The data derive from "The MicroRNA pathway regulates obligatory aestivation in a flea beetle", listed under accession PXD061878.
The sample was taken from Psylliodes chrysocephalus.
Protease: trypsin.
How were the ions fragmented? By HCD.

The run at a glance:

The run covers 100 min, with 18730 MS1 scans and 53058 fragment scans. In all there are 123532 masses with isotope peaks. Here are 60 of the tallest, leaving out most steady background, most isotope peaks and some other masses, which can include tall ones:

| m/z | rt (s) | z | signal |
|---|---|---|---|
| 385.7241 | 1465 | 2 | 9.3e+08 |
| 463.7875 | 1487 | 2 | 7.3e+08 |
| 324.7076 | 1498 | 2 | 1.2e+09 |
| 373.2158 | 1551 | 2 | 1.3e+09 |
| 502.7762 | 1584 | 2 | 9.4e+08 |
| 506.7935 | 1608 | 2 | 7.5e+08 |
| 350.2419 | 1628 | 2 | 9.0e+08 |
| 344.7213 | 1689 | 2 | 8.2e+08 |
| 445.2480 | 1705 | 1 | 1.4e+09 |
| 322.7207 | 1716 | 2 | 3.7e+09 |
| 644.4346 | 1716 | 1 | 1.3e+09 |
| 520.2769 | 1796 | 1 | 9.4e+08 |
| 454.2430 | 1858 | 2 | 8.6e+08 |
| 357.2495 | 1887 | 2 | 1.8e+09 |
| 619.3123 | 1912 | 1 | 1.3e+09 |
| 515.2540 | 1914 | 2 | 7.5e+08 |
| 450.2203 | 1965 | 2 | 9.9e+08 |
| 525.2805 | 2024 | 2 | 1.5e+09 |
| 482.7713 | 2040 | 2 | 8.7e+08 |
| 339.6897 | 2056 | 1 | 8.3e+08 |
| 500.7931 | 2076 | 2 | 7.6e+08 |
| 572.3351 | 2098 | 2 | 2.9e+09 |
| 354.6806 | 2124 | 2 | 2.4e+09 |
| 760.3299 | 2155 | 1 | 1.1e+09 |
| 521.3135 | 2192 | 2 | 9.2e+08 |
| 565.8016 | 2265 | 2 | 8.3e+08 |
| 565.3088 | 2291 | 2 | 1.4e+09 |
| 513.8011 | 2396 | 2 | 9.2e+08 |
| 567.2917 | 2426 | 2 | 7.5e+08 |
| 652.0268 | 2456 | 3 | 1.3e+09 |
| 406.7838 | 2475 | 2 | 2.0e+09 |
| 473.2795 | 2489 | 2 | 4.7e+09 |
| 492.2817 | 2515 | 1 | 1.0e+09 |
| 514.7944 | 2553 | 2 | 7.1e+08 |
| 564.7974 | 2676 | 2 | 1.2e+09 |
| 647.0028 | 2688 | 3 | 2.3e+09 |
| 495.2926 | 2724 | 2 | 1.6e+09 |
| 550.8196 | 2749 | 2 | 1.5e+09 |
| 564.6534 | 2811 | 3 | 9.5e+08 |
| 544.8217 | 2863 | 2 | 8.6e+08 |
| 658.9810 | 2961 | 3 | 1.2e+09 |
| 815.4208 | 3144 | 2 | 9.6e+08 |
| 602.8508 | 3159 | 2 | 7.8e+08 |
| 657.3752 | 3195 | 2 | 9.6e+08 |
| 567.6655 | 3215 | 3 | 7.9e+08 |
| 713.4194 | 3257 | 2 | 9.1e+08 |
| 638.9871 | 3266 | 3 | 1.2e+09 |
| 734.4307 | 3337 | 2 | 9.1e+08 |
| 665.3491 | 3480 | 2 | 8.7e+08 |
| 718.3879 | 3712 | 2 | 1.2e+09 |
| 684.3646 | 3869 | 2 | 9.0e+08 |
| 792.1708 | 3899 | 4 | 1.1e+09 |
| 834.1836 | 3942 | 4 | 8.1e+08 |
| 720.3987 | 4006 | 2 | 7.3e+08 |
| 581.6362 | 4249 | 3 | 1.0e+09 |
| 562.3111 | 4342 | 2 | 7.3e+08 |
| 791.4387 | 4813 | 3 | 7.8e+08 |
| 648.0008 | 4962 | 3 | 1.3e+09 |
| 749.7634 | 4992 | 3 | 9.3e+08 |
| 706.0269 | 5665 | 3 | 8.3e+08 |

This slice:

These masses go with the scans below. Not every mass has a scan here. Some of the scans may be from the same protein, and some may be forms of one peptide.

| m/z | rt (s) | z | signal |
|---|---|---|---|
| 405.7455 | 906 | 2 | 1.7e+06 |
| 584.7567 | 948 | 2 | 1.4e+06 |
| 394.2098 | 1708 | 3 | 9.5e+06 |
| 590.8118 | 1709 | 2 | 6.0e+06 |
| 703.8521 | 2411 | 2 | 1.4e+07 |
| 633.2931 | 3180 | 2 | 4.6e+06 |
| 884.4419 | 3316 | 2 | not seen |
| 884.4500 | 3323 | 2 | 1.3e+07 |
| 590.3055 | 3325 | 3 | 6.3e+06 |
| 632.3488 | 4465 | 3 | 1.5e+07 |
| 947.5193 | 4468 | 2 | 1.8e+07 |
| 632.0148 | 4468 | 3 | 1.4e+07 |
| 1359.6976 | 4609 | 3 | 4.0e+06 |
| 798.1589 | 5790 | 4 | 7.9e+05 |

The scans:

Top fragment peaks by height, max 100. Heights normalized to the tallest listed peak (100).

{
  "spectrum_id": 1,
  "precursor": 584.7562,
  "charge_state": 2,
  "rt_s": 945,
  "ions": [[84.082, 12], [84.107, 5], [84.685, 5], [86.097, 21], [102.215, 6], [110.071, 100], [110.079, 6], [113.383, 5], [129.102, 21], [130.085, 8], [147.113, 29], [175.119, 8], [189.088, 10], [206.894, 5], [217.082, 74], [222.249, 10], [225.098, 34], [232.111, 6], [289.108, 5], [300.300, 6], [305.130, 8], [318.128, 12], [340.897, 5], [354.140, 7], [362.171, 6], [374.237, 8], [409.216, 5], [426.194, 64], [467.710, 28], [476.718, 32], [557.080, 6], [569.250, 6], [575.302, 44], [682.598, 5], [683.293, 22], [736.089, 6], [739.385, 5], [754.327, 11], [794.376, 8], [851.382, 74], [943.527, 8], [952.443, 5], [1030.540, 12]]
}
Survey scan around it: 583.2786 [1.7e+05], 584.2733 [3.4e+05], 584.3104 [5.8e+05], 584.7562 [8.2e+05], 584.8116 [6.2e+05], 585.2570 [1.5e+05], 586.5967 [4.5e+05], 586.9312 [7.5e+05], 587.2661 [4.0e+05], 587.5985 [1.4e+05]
Possible sequences: {"TDTPANC[Carbamidomethyl]YAR": "99%"}
Identified fragments: y1 (175.12); a2 (189.09); b2 (217.08); b3 (318.13); y3 (409.22); y7++ (426.19); y8-H2O++ (467.71); y8++ (476.72); y4 (569.25); y5 (683.29); y6 (754.33); y7 (851.38)

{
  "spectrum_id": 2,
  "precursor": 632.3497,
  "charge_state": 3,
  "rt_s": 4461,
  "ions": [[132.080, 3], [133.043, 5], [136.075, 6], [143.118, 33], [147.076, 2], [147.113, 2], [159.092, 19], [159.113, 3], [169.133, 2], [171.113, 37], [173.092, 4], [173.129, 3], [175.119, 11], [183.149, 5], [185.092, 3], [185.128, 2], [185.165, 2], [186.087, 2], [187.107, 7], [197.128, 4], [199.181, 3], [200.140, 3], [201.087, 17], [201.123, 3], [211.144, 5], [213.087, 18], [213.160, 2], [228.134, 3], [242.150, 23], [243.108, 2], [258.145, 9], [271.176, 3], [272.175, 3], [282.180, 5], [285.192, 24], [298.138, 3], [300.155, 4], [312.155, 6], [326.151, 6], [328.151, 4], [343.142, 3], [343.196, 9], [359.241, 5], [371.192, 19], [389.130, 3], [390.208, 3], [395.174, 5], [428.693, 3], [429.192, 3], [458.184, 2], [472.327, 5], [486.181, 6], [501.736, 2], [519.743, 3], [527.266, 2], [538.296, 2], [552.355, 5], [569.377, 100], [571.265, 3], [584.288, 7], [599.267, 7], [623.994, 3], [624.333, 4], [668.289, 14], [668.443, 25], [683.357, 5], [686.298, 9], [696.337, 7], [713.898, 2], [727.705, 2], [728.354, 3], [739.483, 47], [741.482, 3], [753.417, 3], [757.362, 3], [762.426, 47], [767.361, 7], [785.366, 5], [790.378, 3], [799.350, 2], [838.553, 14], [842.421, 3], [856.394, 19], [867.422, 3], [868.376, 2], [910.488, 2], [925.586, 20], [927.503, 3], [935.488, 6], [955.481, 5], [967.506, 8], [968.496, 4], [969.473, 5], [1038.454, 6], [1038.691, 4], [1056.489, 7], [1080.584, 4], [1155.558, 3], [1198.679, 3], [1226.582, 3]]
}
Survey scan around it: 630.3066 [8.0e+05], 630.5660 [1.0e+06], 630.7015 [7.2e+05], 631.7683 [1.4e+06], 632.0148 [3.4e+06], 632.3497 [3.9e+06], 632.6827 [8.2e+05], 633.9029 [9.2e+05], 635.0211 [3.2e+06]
Possible sequences: {"AVAEPPMC[Carbamidomethyl]LSVAVPLAIR picked at isotope +1": "99%"}
Identified fragments: immonium C(cam) (133.04); a2 (143.12); int. SV-CO (159.11); int. VP-CO (169.13); b2 (171.11); int. AE-CO (173.09); int. LS-CO (173.13); y1 (175.12); int. PL-CO (183.15); int. LA (185.13); int. SV (187.11); int. VP (197.13); int. AE (201.09); int. LS (201.12); int. PL (211.14); b3 (242.15); int. SVA (258.15); y2-NH3 (271.18); int. PLA (282.18); y5++ (285.19); int. AEP (298.14); int. VAE (300.16); int. PPM (326.15); a4 (343.20); y3 (359.24); b4 (371.19); int. PMC[Carbamidomethyl] (389.13); y4 (472.33); int. PPMC[Carbamidomethyl] (486.18); y5-NH3 (552.36); y5 (569.38); int. PPMC[Carbamidomethyl]L (599.27); y6 (668.44); int. PPMC[Carbamidomethyl]LS (686.30); b7 (696.34); y13++ (713.90); y7 (739.48); y14-H2O++ (753.42); y14++ (762.43); y8 (838.55); y9 (925.59); b10 (1056.49); b11 (1155.56); b12 (1226.58)

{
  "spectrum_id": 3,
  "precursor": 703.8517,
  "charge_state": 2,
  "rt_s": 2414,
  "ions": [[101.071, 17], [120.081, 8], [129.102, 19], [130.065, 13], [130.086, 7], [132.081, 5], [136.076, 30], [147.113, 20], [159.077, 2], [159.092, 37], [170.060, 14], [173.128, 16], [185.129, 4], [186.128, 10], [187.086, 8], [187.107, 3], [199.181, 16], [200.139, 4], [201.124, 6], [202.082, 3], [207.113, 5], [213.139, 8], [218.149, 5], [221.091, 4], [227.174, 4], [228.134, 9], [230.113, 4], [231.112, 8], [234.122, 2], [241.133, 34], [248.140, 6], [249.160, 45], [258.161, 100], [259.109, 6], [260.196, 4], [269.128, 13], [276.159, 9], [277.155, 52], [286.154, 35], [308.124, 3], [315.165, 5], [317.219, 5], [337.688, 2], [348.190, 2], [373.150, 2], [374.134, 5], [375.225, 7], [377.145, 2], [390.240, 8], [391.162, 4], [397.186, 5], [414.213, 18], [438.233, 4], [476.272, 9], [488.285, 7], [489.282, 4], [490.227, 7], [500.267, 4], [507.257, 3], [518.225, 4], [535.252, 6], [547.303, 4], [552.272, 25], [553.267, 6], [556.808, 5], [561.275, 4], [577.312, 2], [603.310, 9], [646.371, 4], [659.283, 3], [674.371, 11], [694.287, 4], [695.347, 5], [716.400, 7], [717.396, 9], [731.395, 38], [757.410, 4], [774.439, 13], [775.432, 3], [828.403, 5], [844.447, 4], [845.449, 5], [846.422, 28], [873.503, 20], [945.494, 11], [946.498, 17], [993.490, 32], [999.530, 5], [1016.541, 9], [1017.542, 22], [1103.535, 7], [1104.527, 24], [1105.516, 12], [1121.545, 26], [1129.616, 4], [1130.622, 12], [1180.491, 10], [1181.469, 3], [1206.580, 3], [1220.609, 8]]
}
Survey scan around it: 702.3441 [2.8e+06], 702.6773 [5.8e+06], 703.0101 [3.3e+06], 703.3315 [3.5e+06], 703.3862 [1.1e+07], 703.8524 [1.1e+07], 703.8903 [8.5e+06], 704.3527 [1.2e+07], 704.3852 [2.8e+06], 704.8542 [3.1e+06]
Possible sequences: {"WVQFDGPTTVEK": "99%"}
Identified fragments: immonium Q (101.07); immonium F (120.08); y1-H2O (129.10); y1-NH3 (130.09); y1 (147.11); immonium W (159.09); int. TV-CO (173.13); int. VQ-CO (200.14); int. TV (201.12); int. VQ (228.13); a2 (258.16); y2 (276.16); b2 (286.15); y6++ (337.69); y3 (375.23); int. QFD (391.16); b3-NH3 (397.19); b3 (414.21); y4 (476.27); int. VQFD (490.23); y10-H2O++ (552.27); b4 (561.28); y5 (577.31); b5-NH3 (659.28); y6 (674.37); parent-NH3++ (695.35); y7 (731.40); y8-H2O (828.40); y8 (846.42); y9 (993.49); y10-H2O (1103.54); y10-NH3 (1104.53); y10 (1121.55); y11 (1220.61)
Probable co-eluting peptide: LYIATQIDGNVAK, 2+, precursor 703.39. Ions: y2 (218.15); b2 (277.16); y3 (317.22); b3 (390.24); y5 (488.29); y6 (603.31); y8 (844.45); y9 (945.49); y10 (1016.54); y11 (1129.62)

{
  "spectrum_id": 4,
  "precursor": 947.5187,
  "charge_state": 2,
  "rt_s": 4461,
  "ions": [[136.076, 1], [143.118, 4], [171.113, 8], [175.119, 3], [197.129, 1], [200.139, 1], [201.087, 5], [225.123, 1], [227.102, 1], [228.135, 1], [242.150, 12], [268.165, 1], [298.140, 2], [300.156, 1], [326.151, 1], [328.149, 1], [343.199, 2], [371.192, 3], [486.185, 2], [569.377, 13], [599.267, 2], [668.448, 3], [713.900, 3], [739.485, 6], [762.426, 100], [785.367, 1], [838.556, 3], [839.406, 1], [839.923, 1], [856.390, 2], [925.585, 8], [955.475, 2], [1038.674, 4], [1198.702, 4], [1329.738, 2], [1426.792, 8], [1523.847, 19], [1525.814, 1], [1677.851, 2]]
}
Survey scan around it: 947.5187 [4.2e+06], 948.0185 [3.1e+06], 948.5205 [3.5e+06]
Possible sequences: {"AVAEPPMC[Carbamidomethyl]LSVAVPLAIR": "99%"}
Identified fragments: a2 (143.12); b2 (171.11); y1 (175.12); int. VP (197.13); int. AE (201.09); int. EP (227.10); b3 (242.15); int. AVP (268.17); int. AEP (298.14); int. VAE (300.16); a4 (343.20); b4 (371.19); int. PPMC[Carbamidomethyl] (486.19); y5 (569.38); int. PPMC[Carbamidomethyl]L (599.27); y6 (668.45); y13++ (713.90); y7 (739.49); y14++ (762.43); y8 (838.56); y9 (925.59); y10 (1038.67); y11 (1198.70); y12 (1329.74); y13 (1426.79); y14 (1523.85)

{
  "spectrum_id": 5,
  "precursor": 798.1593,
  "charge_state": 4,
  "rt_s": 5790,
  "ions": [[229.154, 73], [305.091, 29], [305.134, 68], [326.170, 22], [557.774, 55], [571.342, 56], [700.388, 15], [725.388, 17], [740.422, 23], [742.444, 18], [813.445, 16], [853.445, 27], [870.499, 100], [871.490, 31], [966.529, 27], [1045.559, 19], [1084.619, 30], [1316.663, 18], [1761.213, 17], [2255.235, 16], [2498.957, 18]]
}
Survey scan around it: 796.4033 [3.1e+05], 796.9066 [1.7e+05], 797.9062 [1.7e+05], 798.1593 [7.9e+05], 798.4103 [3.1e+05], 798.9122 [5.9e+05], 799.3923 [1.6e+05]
Possible sequences: {"APGTLEGVAGIEC[Carbamidomethyl]IMEEIAYTLGLEPIDVK picked at isotope +1": "60%"}
Identified fragments: y2-NH3 (229.15); int. PID (326.17); y5 (571.34); y6 (700.39); b8 (725.39); b10 (853.45); y8 (870.50); b11 (966.53); y10 (1084.62)

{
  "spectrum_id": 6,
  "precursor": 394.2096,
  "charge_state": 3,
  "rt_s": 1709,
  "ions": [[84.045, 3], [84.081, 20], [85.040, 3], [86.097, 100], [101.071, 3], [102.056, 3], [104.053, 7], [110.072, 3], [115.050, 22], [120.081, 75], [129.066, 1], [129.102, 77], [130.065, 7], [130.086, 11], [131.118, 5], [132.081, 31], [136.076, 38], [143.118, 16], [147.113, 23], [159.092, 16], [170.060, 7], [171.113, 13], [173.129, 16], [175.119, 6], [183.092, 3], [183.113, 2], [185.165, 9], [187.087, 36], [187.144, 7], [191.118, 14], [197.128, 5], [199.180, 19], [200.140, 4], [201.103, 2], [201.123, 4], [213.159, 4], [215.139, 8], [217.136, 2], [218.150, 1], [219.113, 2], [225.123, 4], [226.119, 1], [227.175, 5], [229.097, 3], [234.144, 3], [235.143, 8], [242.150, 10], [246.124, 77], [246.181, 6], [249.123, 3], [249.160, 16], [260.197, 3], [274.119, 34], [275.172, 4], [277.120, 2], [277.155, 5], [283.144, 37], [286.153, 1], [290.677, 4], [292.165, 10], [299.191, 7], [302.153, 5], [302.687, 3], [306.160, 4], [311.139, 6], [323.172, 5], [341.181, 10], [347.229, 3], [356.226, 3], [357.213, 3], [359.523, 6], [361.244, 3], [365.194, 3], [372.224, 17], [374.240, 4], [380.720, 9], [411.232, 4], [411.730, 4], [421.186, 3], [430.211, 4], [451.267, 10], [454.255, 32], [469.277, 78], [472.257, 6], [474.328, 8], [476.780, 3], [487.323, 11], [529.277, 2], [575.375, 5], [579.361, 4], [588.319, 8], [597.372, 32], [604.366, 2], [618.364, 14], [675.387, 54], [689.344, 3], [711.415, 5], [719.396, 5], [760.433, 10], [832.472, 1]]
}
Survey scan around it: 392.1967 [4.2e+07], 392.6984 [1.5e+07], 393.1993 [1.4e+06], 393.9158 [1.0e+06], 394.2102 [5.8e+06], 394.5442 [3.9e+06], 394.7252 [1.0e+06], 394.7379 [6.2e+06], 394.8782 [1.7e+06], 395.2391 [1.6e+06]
Possible sequences: {"SWFYKPPGAK": "99%"}
Identified fragments: immonium K-NH3 (84.08); immonium F (120.08); y1-H2O (129.10); y1-NH3 (130.09); immonium Y (136.08); y1 (147.11); immonium W (159.09); y2-H2O (200.14); y2-NH3 (201.12); y2 (218.15); int. PGA (226.12); y5++ (235.14); a2 (246.12); b2 (274.12); y3 (275.17); y6-NH3++ (290.68); y6++ (299.19); int. PPGA (323.17); y4 (372.22); y7++ (380.72); b3 (421.19); y8++ (454.26); y5 (469.28); y6 (597.37); y7 (760.43)
Probable co-eluting peptide: LGMLQVK, 2+, precursor 394.74. Ions: b2 (171.11); y2 (246.18); b3 (302.15); y3 (374.24); y4 (487.32); y5 (618.36); y6 (675.39)

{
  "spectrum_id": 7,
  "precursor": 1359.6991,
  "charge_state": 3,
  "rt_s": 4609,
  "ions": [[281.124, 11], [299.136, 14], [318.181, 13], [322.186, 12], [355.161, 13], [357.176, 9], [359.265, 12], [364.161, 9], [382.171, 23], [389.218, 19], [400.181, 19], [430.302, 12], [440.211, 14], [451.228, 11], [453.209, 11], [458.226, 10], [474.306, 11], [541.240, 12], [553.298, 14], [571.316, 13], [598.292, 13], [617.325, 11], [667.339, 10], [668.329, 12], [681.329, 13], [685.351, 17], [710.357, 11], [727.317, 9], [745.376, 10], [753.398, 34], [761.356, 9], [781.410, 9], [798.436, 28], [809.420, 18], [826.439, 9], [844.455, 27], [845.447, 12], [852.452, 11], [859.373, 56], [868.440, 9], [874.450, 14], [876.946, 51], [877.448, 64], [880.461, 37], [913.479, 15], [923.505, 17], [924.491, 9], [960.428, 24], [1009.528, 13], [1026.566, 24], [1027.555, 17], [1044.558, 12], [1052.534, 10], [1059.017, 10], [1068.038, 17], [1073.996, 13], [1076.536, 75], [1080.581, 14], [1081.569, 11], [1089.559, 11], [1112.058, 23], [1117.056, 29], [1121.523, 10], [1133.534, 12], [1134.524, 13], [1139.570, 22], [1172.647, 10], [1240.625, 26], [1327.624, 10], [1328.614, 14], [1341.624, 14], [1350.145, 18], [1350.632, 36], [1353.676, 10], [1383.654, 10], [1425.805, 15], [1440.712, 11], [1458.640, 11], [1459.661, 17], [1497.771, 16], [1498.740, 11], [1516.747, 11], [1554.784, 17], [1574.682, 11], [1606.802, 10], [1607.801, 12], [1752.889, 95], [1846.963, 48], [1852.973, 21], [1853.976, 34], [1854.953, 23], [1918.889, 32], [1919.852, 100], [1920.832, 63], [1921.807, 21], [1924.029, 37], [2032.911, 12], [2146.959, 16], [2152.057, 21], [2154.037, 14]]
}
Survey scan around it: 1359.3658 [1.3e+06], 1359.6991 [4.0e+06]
Possible sequences: {"FGIALDQVSIKPSYSFVAPNSTPTGGSLTSEAVC[Carbamidomethyl]YAVIK picked at isotope +2": "99%"}
Identified fragments: int. PNS-H2O (281.12); int. PNS (299.14); b3 (318.18); int. LDQ (357.18); y3 (359.27); b4 (389.22); int. PNST (400.18); y4 (430.30); b6 (617.33); b7 (745.38); y6 (753.40); b8-H2O (826.44); b8 (844.46); y7 (852.45); b16-H2O++ (868.44); y17++ (876.95); b16++ (877.45); b9-H2O (913.48); y8 (923.51); b10-H2O (1026.57); b10-NH3 (1027.56); b10 (1044.56); y9 (1052.53); y21-NH3++ (1068.04); y21++ (1076.54); y22++ (1112.06); y10 (1139.57); b11 (1172.65); y11 (1240.63); y13 (1440.71); y14 (1497.77); y15 (1554.78); y31-NH3++ (1607.80); y17 (1752.89); b17 (1852.97); b17 M+1 (1853.98); b18 (1924.03); y21 (2152.06)

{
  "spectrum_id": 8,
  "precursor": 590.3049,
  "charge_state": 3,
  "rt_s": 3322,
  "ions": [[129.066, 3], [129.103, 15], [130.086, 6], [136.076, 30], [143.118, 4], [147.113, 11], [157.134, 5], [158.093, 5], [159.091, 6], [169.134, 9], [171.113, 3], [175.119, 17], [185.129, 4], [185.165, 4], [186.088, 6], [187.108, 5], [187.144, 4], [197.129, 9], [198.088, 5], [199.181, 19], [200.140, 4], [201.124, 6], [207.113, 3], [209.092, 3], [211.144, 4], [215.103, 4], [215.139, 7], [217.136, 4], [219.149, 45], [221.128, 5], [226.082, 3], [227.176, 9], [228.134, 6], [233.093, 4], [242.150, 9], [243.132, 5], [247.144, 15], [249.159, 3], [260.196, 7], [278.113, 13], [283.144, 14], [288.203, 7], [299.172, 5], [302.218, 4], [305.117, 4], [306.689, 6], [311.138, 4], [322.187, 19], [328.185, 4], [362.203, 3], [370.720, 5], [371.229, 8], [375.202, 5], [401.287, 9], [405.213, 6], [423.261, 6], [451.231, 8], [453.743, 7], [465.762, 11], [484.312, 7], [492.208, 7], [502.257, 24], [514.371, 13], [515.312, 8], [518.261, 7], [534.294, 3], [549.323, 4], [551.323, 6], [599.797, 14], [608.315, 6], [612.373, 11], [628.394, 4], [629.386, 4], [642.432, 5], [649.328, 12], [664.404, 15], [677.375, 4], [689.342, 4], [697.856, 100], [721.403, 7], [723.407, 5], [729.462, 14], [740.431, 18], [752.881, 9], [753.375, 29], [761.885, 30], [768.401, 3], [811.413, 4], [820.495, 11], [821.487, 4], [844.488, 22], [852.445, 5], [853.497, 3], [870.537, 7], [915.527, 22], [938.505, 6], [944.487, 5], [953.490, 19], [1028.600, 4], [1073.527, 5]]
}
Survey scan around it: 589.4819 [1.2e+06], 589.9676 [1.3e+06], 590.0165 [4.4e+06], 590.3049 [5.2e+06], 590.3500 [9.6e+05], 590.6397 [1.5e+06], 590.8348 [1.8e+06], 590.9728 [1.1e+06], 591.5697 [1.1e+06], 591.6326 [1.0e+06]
Possible sequences: {"YNVDVDNQGVIQYLK picked at isotope +1": "90%"}
Identified fragments: y1-H2O (129.10); y1-NH3 (130.09); immonium Y (136.08); y1 (147.11); y2 (260.20); b2 (278.11); y3 (423.26); b4 (492.21); y4-NH3 (534.29); y4 (551.32); y5 (664.40); y7 (820.50)

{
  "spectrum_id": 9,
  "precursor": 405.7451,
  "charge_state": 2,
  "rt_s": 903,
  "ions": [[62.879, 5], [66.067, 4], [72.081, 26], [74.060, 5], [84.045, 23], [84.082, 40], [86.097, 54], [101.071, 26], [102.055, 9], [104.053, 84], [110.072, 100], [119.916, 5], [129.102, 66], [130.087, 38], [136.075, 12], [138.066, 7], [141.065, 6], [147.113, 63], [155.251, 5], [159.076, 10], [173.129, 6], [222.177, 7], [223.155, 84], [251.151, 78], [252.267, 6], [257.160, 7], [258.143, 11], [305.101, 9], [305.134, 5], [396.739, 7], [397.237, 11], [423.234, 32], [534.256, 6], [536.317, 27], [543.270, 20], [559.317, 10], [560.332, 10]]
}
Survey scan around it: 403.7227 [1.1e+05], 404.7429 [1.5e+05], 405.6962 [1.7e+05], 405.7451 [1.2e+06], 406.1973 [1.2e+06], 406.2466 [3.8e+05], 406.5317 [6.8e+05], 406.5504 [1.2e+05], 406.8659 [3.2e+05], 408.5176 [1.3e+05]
Possible sequences: {"HLTALQK": "90%"}
Identified fragments: immonium T (74.06); immonium Q-NH3 (84.05); immonium K-NH3 (84.08); immonium L/I (86.10); immonium Q (101.07); immonium H (110.07); y1-H2O (129.10); y1-NH3 (130.09); y1 (147.11); a2 (223.16); b2 (251.15); y2-H2O (257.16); y2-NH3 (258.14); parent-H2O++ (396.74); parent-NH3++ (397.24); b4 (423.23); b5 (536.32); y5 (560.33)

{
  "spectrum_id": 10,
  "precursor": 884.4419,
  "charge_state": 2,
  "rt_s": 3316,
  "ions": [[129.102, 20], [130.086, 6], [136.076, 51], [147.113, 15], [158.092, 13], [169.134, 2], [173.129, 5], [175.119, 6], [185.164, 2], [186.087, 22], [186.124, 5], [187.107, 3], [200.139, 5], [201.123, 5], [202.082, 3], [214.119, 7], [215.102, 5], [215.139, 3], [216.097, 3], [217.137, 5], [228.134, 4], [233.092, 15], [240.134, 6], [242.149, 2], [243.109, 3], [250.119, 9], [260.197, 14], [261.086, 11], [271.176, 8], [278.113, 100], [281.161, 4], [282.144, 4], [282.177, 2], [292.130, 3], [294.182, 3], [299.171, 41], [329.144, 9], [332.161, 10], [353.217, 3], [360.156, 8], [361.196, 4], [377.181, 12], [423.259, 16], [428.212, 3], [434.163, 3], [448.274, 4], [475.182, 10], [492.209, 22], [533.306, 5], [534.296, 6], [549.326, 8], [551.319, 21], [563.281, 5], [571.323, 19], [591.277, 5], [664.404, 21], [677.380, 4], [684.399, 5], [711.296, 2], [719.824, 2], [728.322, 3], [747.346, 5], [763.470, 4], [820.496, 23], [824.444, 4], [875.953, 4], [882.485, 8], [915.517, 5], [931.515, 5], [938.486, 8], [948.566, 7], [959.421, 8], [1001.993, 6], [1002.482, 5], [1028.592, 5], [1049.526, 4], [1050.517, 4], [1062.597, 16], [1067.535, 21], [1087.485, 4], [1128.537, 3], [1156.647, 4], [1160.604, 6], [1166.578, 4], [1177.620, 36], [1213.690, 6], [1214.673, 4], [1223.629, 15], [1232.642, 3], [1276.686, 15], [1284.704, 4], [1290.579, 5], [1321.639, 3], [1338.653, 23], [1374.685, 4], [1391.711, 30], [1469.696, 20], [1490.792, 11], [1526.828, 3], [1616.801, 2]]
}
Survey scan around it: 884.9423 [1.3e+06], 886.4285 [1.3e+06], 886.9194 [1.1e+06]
Possible sequences: {"YNVDVDNQGVIQYLK": "90%"}
Identified fragments: y1-H2O (129.10); y1-NH3 (130.09); immonium Y (136.08); y1 (147.11); int. QG-CO (158.09); int. QG (186.09); int. NV-CO (186.12); int. VD-CO (187.11); int. NV (214.12); int. VD (215.10); int. IQ (242.15); int. NQ (243.11); a2 (250.12); y2 (260.20); b2-NH3 (261.09); b2 (278.11); int. QY (292.13); int. NVD (329.14); b3-NH3 (360.16); b3 (377.18); y3 (423.26); int. NVDV (428.21); b4-NH3 (475.18); b4 (492.21); y4-H2O (533.31); y4-NH3 (534.30); y4 (551.32); a5 (563.28); b5 (591.28); y5 (664.40); y6 (763.47); y7 (820.50); y8-NH3 (931.52); y8 (948.57); y9 (1062.60); b10-NH3 (1087.49); y10-NH3 (1160.60); y10 (1177.62); y11 (1276.69); y12-NH3 (1374.69); y12 (1391.71); y13 (1490.79)

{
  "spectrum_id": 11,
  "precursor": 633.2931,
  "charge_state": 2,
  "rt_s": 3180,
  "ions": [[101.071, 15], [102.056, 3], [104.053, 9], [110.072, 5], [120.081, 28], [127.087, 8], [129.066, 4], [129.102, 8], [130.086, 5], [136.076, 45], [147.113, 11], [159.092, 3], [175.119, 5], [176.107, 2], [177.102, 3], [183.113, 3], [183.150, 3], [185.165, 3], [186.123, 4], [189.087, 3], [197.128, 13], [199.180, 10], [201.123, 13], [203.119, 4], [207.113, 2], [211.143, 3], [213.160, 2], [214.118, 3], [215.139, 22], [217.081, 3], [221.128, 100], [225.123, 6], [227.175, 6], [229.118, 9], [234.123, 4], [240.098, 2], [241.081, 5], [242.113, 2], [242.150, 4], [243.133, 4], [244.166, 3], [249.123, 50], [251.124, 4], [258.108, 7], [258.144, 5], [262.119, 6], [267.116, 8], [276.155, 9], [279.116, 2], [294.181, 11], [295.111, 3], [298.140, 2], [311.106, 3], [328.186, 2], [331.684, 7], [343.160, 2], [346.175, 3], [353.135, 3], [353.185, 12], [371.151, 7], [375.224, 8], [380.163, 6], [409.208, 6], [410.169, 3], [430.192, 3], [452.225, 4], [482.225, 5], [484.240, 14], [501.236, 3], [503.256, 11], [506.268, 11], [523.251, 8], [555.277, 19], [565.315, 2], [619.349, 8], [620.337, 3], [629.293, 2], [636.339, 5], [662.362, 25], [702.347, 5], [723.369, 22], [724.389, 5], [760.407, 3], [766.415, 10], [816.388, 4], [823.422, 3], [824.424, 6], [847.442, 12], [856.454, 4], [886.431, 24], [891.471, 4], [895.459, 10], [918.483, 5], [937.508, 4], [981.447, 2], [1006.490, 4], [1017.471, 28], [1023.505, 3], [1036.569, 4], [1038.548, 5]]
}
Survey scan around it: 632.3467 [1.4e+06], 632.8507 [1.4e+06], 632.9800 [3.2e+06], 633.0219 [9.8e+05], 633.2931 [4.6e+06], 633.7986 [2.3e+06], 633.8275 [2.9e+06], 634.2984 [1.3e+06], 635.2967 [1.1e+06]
Possible sequences: {"TFMYSLNDFK": "90%"}
Identified fragments: immonium M (104.05); immonium F (120.08); y1-H2O (129.10); y1-NH3 (130.09); immonium Y (136.08); y1 (147.11); int. SL-H2O (183.11); int. SL (201.12); a2 (221.13); b2 (249.12); int. MY-CO (267.12); int. FM (279.12); y2 (294.18); int. MY (295.11); int. LND (343.16); y6-H2O++ (353.19); b3 (380.16); y3 (409.21); int. SLND (430.19); y4 (523.25); y5 (636.34); y6 (723.37); y7 (886.43); y8 (1017.47)

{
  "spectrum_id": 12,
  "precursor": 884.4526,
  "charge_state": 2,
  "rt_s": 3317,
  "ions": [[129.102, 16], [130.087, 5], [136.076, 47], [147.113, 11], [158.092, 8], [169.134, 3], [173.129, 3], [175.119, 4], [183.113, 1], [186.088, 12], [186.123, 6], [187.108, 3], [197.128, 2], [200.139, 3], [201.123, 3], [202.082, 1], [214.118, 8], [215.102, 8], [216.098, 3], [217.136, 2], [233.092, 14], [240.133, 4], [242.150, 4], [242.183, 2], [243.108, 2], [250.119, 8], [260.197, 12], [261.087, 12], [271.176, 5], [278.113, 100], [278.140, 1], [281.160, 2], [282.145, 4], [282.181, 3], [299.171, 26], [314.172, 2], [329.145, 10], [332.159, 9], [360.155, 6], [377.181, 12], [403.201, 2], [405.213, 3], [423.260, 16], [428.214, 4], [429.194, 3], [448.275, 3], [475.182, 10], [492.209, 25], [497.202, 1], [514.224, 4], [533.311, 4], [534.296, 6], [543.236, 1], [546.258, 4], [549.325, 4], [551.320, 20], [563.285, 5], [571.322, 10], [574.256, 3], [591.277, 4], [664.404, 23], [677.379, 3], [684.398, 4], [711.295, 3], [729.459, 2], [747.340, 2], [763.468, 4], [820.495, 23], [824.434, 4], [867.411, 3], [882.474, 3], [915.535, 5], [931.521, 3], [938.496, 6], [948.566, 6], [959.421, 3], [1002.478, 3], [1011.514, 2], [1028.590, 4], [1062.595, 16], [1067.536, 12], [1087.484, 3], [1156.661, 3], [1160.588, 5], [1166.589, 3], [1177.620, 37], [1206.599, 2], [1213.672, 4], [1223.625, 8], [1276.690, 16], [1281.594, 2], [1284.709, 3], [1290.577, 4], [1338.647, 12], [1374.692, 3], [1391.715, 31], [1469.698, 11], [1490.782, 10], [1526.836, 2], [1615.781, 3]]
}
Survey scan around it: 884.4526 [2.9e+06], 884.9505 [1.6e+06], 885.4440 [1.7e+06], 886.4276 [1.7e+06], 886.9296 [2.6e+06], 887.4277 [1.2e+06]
Same precursor as scan 10 and at about the same time. Recurring here: that scan's y5, y6, y7, y9, y10, y11, y12 and y13.
Possible sequences: {"YNVDVDNQGVIQYLK": "99%"}
Identified fragments: y1-H2O (129.10); y1-NH3 (130.09); immonium Y (136.08); y1 (147.11); int. QG-CO (158.09); int. QG (186.09); int. NV-CO (186.12); int. VD-CO (187.11); int. NV (214.12); int. VD (215.10); int. IQ (242.15); int. NQ (243.11); a2 (250.12); y2 (260.20); b2-NH3 (261.09); b2 (278.11); int. VDV (314.17); int. NVD (329.15); b3-NH3 (360.16); b3 (377.18); int. IQY (405.21); y3 (423.26); int. NVDV (428.21); b4-NH3 (475.18); b4 (492.21); y4-H2O (533.31); y4-NH3 (534.30); y4 (551.32); a5 (563.29); b5-NH3 (574.26); b5 (591.28); y5 (664.40); y6 (763.47); y7 (820.50); y8-NH3 (931.52); y9 (1062.60); y10-NH3 (1160.59); y10 (1177.62); y11 (1276.69); y12-NH3 (1374.69); y12 (1391.72); y13 (1490.78)

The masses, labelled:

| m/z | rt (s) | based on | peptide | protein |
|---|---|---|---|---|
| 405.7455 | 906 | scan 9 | HLTALQK | Indole-3-acetaldehyde oxidase (A0A9P0CKE7) |
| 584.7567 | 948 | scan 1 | TDTPANC[Carbamidomethyl]YAR | Indole-3-acetaldehyde oxidase (A0A9P0CKE7) |
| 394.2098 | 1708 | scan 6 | SWFYKPPGAK | Indole-3-acetaldehyde oxidase (A0A9P0CKE7) |
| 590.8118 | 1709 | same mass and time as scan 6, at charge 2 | SWFYKPPGAK | Indole-3-acetaldehyde oxidase (A0A9P0CKE7) |
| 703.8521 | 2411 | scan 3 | WVQFDGPTTVEK | Indole-3-acetaldehyde oxidase (A0A9P0CKE7) |
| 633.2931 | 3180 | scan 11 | TFMYSLNDFK | Indole-3-acetaldehyde oxidase (A0A9P0CKE7) |
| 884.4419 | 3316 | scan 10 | YNVDVDNQGVIQYLK | Indole-3-acetaldehyde oxidase (A0A9P0CKE7) |
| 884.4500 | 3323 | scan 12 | YNVDVDNQGVIQYLK | Indole-3-acetaldehyde oxidase (A0A9P0CKE7) |
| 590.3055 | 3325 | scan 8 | YNVDVDNQGVIQYLK picked at isotope +1 | Indole-3-acetaldehyde oxidase (A0A9P0CKE7) |
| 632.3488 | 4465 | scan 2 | AVAEPPMC[Carbamidomethyl]LSVAVPLAIR picked at isotope +1 | Indole-3-acetaldehyde oxidase (A0A9P0CKE7) |
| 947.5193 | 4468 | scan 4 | AVAEPPMC[Carbamidomethyl]LSVAVPLAIR | Indole-3-acetaldehyde oxidase (A0A9P0CKE7) |
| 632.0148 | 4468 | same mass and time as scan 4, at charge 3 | AVAEPPMC[Carbamidomethyl]LSVAVPLAIR | Indole-3-acetaldehyde oxidase (A0A9P0CKE7) |
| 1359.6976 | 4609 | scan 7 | FGIALDQVSIKPSYSFVAPNSTPTGGSLTSEAVC[Carbamidomethyl]YAVIK picked at isotope +2 | Indole-3-acetaldehyde oxidase (A0A9P0CKE7) |
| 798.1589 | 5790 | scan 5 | APGTLEGVAGIEC[Carbamidomethyl]IMEEIAYTLGLEPIDVK picked at isotope +1 (uncertain) | Indole-3-acetaldehyde oxidase (A0A9P0CKE7), if the peptide is right |

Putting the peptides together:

- Scans 1, 2, 3, 4, 6, 7, 8, 9, 10, 11 and 12: 8 peptides of Indole-3-acetaldehyde oxidase (PSYICH_LOCUS2280, A0A9P0CKE7). These scans cover residues 802-816, 857-866, 910-916, 994-1032, 1155-1164, 1189-1206 and 1223-1244 of its 1249 residues. Scan 5 may belong here too.